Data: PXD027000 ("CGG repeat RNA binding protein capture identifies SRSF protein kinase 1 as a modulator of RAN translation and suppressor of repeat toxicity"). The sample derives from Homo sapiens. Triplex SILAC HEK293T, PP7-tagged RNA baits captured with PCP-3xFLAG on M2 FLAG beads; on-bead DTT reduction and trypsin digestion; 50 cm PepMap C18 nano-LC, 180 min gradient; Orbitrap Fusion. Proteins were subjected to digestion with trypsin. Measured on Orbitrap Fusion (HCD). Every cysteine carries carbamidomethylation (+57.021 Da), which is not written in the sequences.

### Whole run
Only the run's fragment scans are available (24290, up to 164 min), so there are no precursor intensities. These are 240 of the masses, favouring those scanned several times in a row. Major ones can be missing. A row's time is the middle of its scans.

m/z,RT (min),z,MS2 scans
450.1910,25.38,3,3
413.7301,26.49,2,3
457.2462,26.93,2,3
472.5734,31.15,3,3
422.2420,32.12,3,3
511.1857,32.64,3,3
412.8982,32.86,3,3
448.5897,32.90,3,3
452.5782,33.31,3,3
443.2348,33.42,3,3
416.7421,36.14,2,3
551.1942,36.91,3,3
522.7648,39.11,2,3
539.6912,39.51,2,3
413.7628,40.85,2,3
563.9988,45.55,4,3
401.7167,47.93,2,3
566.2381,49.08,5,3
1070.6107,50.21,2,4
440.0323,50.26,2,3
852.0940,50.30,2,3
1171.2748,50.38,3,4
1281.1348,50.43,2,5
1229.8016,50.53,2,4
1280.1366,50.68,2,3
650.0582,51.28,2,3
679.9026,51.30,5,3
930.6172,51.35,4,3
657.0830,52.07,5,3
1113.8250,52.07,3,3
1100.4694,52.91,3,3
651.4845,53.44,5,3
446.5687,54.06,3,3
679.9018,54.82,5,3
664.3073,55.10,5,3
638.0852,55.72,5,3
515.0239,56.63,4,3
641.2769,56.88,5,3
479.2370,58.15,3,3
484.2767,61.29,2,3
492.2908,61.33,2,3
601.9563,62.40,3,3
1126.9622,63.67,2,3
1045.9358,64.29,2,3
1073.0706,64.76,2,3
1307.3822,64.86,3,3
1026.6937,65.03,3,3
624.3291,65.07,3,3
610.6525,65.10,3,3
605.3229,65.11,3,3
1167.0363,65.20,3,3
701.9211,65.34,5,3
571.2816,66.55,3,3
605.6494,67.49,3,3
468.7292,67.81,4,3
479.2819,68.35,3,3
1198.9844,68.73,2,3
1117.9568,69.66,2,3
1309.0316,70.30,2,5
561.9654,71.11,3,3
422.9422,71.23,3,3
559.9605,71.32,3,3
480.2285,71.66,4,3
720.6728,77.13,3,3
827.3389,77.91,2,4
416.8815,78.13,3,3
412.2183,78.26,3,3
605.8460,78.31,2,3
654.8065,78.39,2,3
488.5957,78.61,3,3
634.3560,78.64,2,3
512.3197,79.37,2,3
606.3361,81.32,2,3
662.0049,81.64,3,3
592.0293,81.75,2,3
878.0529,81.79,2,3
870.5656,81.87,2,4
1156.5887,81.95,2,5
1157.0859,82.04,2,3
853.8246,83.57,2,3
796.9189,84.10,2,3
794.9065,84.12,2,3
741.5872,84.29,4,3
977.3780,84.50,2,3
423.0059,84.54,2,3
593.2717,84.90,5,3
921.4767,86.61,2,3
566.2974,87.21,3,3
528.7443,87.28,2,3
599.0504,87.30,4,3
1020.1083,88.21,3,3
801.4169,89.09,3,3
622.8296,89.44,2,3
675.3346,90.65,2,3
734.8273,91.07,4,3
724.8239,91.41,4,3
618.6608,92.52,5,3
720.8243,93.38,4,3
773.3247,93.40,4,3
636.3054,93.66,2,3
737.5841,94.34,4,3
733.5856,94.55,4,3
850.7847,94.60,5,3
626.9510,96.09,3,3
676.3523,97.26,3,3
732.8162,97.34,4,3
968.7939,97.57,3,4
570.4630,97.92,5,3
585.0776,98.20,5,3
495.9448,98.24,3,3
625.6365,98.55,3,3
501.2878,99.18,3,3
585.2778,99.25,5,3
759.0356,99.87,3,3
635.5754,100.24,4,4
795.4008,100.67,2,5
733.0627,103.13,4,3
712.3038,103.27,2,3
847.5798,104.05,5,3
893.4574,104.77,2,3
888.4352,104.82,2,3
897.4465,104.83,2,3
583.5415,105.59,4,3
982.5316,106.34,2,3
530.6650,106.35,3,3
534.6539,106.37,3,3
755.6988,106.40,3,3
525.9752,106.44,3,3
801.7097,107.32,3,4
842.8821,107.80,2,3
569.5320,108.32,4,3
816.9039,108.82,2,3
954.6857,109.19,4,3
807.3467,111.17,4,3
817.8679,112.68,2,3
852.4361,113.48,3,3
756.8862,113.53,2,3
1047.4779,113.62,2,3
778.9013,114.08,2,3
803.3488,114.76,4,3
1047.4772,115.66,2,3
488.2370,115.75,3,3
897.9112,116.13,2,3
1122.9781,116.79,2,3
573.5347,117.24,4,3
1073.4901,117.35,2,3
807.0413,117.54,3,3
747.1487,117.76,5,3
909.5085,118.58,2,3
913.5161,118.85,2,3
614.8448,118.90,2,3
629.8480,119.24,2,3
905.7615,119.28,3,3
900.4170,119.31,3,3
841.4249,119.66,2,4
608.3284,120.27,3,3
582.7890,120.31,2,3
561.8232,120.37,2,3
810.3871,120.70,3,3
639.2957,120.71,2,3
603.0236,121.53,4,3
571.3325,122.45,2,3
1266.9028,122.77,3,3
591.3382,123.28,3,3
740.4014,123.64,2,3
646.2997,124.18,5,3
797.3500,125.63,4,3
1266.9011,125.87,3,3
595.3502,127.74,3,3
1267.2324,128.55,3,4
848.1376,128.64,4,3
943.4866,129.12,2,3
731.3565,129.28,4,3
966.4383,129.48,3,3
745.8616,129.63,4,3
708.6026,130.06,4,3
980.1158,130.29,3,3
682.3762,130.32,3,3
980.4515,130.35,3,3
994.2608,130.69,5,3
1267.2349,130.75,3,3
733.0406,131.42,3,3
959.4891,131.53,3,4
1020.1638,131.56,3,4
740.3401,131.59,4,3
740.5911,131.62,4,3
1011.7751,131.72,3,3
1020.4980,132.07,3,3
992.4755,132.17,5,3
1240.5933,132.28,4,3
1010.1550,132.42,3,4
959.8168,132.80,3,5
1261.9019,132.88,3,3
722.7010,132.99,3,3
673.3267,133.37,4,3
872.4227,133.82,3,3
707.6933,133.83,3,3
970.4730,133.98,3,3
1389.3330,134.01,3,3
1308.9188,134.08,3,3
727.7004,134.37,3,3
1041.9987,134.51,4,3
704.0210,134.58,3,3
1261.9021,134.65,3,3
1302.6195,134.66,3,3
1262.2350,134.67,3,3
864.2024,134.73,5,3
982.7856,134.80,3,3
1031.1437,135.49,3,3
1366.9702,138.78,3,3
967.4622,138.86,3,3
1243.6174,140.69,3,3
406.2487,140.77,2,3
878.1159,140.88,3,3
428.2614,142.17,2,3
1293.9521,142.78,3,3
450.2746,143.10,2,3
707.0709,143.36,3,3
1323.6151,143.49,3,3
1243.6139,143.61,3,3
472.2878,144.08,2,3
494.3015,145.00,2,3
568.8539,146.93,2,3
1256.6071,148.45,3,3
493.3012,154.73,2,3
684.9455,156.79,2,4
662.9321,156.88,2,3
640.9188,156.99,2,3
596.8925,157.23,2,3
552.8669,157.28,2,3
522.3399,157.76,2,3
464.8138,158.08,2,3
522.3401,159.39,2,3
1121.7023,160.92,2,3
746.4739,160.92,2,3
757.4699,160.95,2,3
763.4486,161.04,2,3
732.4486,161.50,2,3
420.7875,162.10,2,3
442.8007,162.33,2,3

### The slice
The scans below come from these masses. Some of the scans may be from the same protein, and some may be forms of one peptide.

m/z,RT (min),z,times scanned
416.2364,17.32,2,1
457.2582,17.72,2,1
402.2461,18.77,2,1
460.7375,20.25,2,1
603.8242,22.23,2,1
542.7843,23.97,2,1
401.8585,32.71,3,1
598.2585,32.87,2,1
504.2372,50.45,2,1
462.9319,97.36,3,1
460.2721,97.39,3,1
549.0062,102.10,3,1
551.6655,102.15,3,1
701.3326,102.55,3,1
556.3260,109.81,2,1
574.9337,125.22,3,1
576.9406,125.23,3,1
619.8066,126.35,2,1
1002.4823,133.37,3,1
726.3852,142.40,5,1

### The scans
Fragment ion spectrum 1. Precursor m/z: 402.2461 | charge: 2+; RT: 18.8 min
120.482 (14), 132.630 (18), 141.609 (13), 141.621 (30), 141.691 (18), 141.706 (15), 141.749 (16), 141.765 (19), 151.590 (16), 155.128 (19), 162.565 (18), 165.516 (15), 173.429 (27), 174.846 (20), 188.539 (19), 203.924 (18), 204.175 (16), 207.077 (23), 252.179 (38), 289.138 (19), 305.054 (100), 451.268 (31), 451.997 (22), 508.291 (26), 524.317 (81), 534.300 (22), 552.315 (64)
Peptide: VR[Label:13C(6)15N(4)]GQTPK[Label:13C(6)15N(2)], confident
Protein: Ubiquitin-like FUBI-ribosomal protein eS30 fusion protein (FAU, P62861)
Fragment ions: 155.128 y1; 252.179 y2; 451.268 b4; 524.317 a5; 534.300 b5-H2O; 552.315 b5

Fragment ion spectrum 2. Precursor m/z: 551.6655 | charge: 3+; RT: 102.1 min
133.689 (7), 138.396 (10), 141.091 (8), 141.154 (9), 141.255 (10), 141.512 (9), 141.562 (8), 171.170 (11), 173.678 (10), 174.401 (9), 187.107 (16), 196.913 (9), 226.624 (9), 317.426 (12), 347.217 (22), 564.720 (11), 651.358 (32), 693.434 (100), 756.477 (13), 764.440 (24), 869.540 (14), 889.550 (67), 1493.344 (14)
Peptide: TK[Label:13C(6)15N(2)]DGQILPVPNVVVR[Label:13C(6)15N(4)], possible
Protein: Protein RCC2 (RCC2, Q9P258), if the peptide is right
Fragment ions: 347.217 y6++; 651.358 b6; 693.434 y6; 764.440 b7; 889.550 y8

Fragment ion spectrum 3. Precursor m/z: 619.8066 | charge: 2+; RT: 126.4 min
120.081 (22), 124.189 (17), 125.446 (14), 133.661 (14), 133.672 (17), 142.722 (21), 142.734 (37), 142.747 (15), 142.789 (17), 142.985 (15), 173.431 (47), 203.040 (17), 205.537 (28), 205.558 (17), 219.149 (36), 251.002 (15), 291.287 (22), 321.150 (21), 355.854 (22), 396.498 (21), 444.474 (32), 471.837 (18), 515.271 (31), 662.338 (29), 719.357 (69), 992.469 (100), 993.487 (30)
Peptide: VFSWGFGGYGR[Label:13C(6)], probable
Protein: Protein RCC2 (RCC2, Q9P258)
Fragment ions: 120.081 immonium F; 219.149 a2; 515.271 y5; 662.338 y6; 719.357 y7; 992.469 y9

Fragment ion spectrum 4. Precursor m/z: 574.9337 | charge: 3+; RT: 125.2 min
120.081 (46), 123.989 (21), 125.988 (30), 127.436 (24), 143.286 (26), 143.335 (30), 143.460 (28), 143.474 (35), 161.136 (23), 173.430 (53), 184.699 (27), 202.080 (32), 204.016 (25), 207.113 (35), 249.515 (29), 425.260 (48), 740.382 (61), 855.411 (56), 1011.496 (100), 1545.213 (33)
Peptide: SNSFFEGVDWEHIR, probable
Protein: Serine/threonine-protein kinase 38 (STK38, Q15208)
Fragment ions: 120.081 immonium F; 202.080 b2; 425.260 y3; 740.382 y5; 855.411 y6; 1011.496 y8

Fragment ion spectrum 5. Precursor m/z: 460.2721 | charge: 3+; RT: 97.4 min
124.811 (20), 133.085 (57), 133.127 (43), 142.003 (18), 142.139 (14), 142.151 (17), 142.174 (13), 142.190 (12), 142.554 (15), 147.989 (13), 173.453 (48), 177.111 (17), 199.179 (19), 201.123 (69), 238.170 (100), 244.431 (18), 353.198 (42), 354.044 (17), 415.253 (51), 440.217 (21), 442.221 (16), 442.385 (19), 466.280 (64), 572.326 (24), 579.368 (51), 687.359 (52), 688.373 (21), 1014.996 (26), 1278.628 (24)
Peptide: DIK[Label:2H(4)]PDNLLLDSK[Label:2H(4)], probable
Protein: Serine/threonine-protein kinase 38 (STK38, Q15208)
Fragment ions: 133.127 y1-H2O; 201.123 a2; 238.170 y2; 353.198 y3; 440.217 PDNL internal; 466.280 y4; 579.368 y5; 687.359 b6

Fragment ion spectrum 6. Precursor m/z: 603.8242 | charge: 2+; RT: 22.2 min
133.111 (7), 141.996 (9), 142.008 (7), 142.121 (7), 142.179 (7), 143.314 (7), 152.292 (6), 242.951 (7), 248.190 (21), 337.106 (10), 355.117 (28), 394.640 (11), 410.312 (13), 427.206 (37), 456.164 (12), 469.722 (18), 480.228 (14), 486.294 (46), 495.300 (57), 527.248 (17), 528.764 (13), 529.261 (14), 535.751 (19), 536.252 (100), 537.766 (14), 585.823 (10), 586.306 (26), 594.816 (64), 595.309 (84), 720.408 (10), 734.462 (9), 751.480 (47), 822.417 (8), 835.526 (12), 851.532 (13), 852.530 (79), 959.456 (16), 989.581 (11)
Peptide: CGHTNNLR[Label:13C(6)]PK[Label:2H(4)], confident
Protein: Ubiquitin-ribosomal protein eL40 fusion protein (UBA52, P62987)
Fragment ions: 248.190 y2; 337.106 b3-H2O; 355.117 b3; 410.312 y3; 456.164 b4; 480.228 b8++; 486.294 y8-H2O++; 495.300 y8++; 528.764 b9++; 529.261 b9++ M+1; 594.816 precursor-H2O++; 595.309 precursor-NH3++; 734.462 y6-NH3; 751.480 y6; 852.530 y7; 959.456 b8; 989.581 y8

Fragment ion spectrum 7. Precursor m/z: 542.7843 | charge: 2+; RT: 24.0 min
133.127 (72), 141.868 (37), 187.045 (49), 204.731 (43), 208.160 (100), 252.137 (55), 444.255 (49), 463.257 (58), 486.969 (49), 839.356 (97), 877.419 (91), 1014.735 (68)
Peptide: K[Label:2H(4)]LEEEEDGK[Label:2H(4)], possible
Protein: DNA topoisomerase 1 (TOP1, P11387), if the peptide is right
Fragment ions: 133.127 y1-H2O; 208.160 y2; 839.356 y7; 877.419 b7

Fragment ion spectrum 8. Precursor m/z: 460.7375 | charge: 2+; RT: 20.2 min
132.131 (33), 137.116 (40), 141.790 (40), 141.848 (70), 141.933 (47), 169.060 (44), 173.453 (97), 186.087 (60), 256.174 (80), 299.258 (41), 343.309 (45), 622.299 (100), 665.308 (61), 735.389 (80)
Peptide: GQLGHGDTK[Label:13C(6)15N(2)], likely
Protein: Protein RCC2 (RCC2, Q9P258), if the peptide is right
Fragment ions: 137.116 y1-H2O; 169.060 b2-NH3; 186.087 b2; 256.174 y2; 622.299 y6; 665.308 b7; 735.389 y7

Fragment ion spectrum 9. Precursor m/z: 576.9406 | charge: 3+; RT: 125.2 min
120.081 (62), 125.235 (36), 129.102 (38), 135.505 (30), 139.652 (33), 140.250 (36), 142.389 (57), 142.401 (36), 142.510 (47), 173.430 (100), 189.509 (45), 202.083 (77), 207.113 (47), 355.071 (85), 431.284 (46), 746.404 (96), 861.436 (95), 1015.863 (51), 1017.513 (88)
Relative to scan 4, this peptide measures about 6.02 Da heavier. Recurring here: that scan's b2. Moved by the same mass: scan 4's y3 to 431.284, y5 to 746.404, y6 to 861.436.
Peptide: SNSFFEGVDWEHIR[Label:13C(6)], probable
Protein: Serine/threonine-protein kinase 38 (STK38, Q15208)
Fragment ions: 120.081 immonium F; 202.083 b2; 431.284 y3; 746.404 y5; 861.436 y6

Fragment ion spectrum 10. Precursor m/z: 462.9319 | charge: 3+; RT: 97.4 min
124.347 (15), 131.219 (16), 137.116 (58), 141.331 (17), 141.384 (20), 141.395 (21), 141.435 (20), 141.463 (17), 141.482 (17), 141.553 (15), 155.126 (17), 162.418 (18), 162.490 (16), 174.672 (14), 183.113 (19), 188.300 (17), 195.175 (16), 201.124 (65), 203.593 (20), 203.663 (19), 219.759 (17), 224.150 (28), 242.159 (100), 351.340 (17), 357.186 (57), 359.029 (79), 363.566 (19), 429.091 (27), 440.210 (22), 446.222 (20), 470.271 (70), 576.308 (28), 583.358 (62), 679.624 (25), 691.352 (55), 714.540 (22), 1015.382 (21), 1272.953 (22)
Peptide: DIK[Label:13C(6)15N(2)]PDNLLLDSK[Label:13C(6)15N(2)], confident
Protein: Serine/threonine-protein kinase 38 (STK38, Q15208)
Fragment ions: 137.116 y1-H2O; 155.126 y1; 201.124 a2; 224.150 y2-H2O; 242.159 y2; 357.186 y3; 470.271 y4; 583.358 y5; 691.352 b6

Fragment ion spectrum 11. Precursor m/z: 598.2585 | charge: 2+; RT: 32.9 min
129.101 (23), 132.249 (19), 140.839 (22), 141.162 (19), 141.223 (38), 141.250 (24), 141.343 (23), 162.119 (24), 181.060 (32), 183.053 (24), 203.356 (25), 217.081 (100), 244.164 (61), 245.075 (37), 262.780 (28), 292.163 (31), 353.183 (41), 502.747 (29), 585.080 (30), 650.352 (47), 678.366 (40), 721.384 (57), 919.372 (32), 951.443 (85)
Peptide: DEDDADYKPK, probable
Protein: DNA topoisomerase 1 (TOP1, P11387)
Fragment ions: 129.101 y1-H2O; 217.081 a2; 244.164 y2; 245.075 b2; 292.163 YK internal; 650.352 y5; 721.384 y6; 951.443 y8

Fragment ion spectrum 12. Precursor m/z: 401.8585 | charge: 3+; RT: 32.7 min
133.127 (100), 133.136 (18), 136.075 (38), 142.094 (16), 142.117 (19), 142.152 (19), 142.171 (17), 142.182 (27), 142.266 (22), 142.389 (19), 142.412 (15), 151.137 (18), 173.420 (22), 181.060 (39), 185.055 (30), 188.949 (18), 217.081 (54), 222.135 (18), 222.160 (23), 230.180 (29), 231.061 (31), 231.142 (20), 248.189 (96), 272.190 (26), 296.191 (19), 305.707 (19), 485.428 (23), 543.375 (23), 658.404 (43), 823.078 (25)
Peptide: DEDDADYK[Label:2H(4)]PK[Label:2H(4)], likely
Protein: DNA topoisomerase 1 (TOP1, P11387), if the peptide is right
Fragment ions: 133.127 y1-H2O; 136.075 immonium Y; 151.137 y1; 217.081 a2; 230.180 y2-H2O; 248.189 y2; 272.190 y4++; 543.375 y4; 658.404 y5

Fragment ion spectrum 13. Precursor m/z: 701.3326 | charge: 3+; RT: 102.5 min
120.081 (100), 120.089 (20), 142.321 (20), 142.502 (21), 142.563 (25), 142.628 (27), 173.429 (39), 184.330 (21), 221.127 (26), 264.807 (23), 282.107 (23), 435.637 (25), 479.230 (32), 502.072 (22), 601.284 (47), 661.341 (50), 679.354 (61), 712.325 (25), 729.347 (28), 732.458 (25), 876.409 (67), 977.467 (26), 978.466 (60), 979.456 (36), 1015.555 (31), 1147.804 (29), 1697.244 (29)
Peptide: NLNHSLPSDFTFQNMNSK[Label:13C(6)15N(2)], probable
Protein: Serine/threonine-protein kinase 38 (STK38, Q15208)
Fragment ions: 120.081 immonium F; 479.230 b4; 601.284 y5; 661.341 b6-H2O; 679.354 b6; 712.325 y12++; 729.347 y6; 876.409 y7; 977.467 y8; 978.466 b9

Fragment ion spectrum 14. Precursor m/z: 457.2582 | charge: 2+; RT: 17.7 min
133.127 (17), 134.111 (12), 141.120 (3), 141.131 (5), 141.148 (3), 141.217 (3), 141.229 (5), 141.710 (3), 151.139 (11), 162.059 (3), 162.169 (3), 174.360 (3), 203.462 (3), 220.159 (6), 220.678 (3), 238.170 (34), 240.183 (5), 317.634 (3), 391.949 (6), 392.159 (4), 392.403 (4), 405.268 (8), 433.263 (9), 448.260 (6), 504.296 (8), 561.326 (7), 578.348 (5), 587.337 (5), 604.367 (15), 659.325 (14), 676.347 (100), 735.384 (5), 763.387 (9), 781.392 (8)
Peptide: R[Label:13C(6)]GNVAGDSK[Label:2H(4)], confident
Protein: Elongation factor 1-alpha 1 (EEF1A1, P68104) (or a close relative)
Fragment ions: 133.127 y1-H2O; 134.111 y1-NH3; 151.139 y1; 220.159 y2-H2O; 238.170 y2; 405.268 a4; 433.263 b4; 448.260 precursor-H2O++; 504.296 b5; 561.326 b6; 659.325 b7-NH3; 676.347 b7; 735.384 a8; 763.387 b8

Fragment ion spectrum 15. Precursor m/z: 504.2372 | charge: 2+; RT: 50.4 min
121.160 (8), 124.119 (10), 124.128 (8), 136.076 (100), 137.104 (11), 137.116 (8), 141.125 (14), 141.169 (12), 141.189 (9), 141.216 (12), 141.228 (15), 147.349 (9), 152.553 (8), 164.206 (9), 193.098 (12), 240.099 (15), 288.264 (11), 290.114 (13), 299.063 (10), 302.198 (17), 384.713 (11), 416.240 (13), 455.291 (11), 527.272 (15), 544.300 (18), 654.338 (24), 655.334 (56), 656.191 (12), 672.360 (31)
Peptide: DGYQQNFK[Label:13C(6)15N(2)], confident
Protein: Caprin-1 (CAPRIN1, Q14444)
Fragment ions: 136.076 immonium Y; 137.116 y1-H2O; 302.198 y2; 416.240 y3; 527.272 y4-NH3; 544.300 y4; 655.334 y5-NH3; 672.360 y5

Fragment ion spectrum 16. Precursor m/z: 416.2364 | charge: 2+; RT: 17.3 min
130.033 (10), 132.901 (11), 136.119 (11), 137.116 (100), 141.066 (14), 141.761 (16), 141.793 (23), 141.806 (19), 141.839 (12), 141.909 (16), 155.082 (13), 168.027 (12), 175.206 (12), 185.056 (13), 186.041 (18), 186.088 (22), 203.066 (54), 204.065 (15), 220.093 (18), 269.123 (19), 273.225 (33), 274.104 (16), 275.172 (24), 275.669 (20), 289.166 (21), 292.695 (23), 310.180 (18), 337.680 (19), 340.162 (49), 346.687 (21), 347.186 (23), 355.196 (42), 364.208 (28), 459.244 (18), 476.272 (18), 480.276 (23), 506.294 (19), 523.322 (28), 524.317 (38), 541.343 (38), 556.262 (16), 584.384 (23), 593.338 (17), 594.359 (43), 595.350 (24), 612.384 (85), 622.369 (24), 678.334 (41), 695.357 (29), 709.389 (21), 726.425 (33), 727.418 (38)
Peptide: K[Label:13C(6)15N(2)]K[Label:13C(6)15N(2)]GPNANS, confident
Protein: Ubiquitin-like FUBI-ribosomal protein eS30 fusion protein (FAU, P62861)
Fragment ions: 203.066 y2-NH3; 220.093 y2; 269.123 GPN internal; 273.225 b2; 274.104 y3-NH3; 340.162 GPNA internal; 524.317 b5-NH3; 541.343 b5; 584.384 a6; 595.350 b6-NH3; 612.384 b6; 678.334 y7-NH3; 695.357 y7; 726.425 b7

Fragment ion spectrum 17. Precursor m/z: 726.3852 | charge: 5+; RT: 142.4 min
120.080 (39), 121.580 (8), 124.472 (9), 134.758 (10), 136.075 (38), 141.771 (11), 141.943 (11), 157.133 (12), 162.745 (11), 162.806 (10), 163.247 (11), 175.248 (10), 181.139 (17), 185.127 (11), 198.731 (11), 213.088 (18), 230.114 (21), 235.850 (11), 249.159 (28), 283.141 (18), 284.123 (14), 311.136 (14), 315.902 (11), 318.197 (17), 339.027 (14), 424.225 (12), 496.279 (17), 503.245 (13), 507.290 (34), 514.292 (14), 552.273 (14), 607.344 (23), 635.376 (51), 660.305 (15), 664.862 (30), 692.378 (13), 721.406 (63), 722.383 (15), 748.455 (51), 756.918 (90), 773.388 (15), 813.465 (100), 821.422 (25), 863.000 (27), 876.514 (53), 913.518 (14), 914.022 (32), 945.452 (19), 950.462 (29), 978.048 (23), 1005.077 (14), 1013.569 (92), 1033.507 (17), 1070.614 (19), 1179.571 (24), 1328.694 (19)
Peptide: K[Label:2H(4)]DTLTEEETQFYIAETVLAIDSIHQLGFIHR[Label:13C(6)], confident
Protein: Serine/threonine-protein kinase 38 (STK38, Q15208)
Fragment ions: 120.080 immonium F; 136.075 immonium Y; 157.133 IA-CO internal; 181.139 y1; 185.127 IA internal; 230.114 TQ internal; 283.141 FY-CO internal; 311.136 FY internal; 318.197 y2; 424.225 FYI internal; 507.290 y8++; 607.344 y10++; 635.376 y5; 664.862 y11++; 692.378 b6; 721.406 y12++; 748.455 y6; 756.918 y13++; 813.465 y14++; 821.422 b7; 863.000 y15++; 876.514 y7; 913.518 y16++; 950.462 b8; 978.048 y17++; 1013.569 y8; 1033.507 b9-H2O; 1179.571 b10; 1328.694 y11

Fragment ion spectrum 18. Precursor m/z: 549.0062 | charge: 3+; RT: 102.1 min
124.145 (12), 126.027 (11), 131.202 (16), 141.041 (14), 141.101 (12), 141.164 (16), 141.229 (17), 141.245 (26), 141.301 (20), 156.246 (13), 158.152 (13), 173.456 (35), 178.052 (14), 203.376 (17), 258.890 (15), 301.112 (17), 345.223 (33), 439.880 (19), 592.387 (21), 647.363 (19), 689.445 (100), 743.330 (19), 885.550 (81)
Peptide: TK[Label:2H(4)]DGQILPVPNVVVR[Label:13C(6)], probable
Protein: Protein RCC2 (RCC2, Q9P258)
Fragment ions: 301.112 DGQ internal; 345.223 y6++; 592.387 y5; 647.363 b6; 689.445 y6; 885.550 y8

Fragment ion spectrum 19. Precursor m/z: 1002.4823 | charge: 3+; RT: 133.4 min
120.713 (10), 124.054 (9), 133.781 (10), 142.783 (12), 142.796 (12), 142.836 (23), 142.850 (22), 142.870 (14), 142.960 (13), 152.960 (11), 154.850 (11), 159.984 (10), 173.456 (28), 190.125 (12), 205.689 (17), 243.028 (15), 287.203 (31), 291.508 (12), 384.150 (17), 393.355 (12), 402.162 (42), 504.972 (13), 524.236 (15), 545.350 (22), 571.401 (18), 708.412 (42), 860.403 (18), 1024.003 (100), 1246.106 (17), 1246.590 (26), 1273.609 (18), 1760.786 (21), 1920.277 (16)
Peptide: SGDAAIVDMVPGK[Label:2H(4)]PMCVESFSDYPPLGR[Label:13C(6)], probable
Protein: Elongation factor 1-alpha 1 (EEF1A1, P68104) (or a close relative)
Fragment ions: 287.203 PGK[Label:2H(4)] internal; 384.150 b5-H2O; 402.162 b5; 545.350 y5; 708.412 y6; 1024.003 y18++; 1246.106 y22++; 1273.609 y11

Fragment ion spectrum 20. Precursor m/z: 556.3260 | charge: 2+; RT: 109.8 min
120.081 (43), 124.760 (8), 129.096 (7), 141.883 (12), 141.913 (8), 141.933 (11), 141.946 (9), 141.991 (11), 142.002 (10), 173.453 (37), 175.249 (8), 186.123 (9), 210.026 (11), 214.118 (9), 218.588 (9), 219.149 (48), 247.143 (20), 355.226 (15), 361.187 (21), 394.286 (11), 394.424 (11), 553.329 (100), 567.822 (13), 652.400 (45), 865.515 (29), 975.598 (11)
Peptide: FVNVVPTFGK[Label:2H(4)], confident
Protein: Ubiquitin-like FUBI-ribosomal protein eS30 fusion protein (FAU, P62861)
Fragment ions: 120.081 immonium F; 186.123 VN-CO internal; 214.118 VN internal; 219.149 a2; 247.143 b2; 355.226 y3; 361.187 b3; 553.329 y5; 652.400 y6; 865.515 y8

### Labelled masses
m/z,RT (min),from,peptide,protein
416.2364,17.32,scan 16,K[Label:13C(6)15N(2)]K[Label:13C(6)15N(2)]GPNANS,FAU
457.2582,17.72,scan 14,R[Label:13C(6)]GNVAGDSK[Label:2H(4)],EEF1A1 (or a close relative)
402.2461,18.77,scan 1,VR[Label:13C(6)15N(4)]GQTPK[Label:13C(6)15N(2)],FAU
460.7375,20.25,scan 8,GQLGHGDTK[Label:13C(6)15N(2)] (uncertain),"RCC2, if the peptide is right"
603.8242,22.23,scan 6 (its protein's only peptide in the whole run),CGHTNNLR[Label:13C(6)]PK[Label:2H(4)],UBA52 (rests on one peptide)
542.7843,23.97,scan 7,K[Label:2H(4)]LEEEEDGK[Label:2H(4)] (uncertain),"TOP1, if the peptide is right"
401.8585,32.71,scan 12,DEDDADYK[Label:2H(4)]PK[Label:2H(4)] (uncertain),"TOP1, if the peptide is right"
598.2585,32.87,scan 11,DEDDADYKPK,TOP1
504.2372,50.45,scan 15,DGYQQNFK[Label:13C(6)15N(2)],CAPRIN1
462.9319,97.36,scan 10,DIK[Label:13C(6)15N(2)]PDNLLLDSK[Label:13C(6)15N(2)],STK38
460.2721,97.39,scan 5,DIK[Label:2H(4)]PDNLLLDSK[Label:2H(4)],STK38
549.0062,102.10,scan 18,TK[Label:2H(4)]DGQILPVPNVVVR[Label:13C(6)],RCC2
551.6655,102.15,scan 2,TK[Label:13C(6)15N(2)]DGQILPVPNVVVR[Label:13C(6)15N(4)] (uncertain),"RCC2, if the peptide is right"
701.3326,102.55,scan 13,NLNHSLPSDFTFQNMNSK[Label:13C(6)15N(2)],STK38
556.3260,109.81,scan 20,FVNVVPTFGK[Label:2H(4)],FAU
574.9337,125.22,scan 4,SNSFFEGVDWEHIR,STK38
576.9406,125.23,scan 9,SNSFFEGVDWEHIR[Label:13C(6)],STK38
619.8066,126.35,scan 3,VFSWGFGGYGR[Label:13C(6)],RCC2
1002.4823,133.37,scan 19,SGDAAIVDMVPGK[Label:2H(4)]PMCVESFSDYPPLGR[Label:13C(6)],EEF1A1 (or a close relative)
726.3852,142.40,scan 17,K[Label:2H(4)]DTLTEEETQFYIAETVLAIDSIHQLGFIHR[Label:13C(6)],STK38

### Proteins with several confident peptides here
- Scans 1, 16 and 20: 3 peptides of Ubiquitin-like FUBI-ribosomal protein eS30 fusion protein (FAU, P62861). These scans cover residues 86-92 and 116-133 of its 133 residues.
- Scans 3 and 18: 2 peptides of Protein RCC2 (RCC2, Q9P258). These scans cover residues 319-333 and 351-361 of its 522 residues. Scans 2 and 8 may belong here too.
- Scans 4, 5, 9, 10, 13 and 17: 4 peptides of Serine/threonine-protein kinase 38 (STK38, Q15208). These scans cover residues 181-223, 248-265 and 378-391 of its 465 residues.
- Scans 14 and 19: 2 peptides of Elongation factor 1-alpha 1 (EEF1A1, P68104). These scans cover residues 322-330 and 396-423 of its 462 residues. Each could also come from a close relative.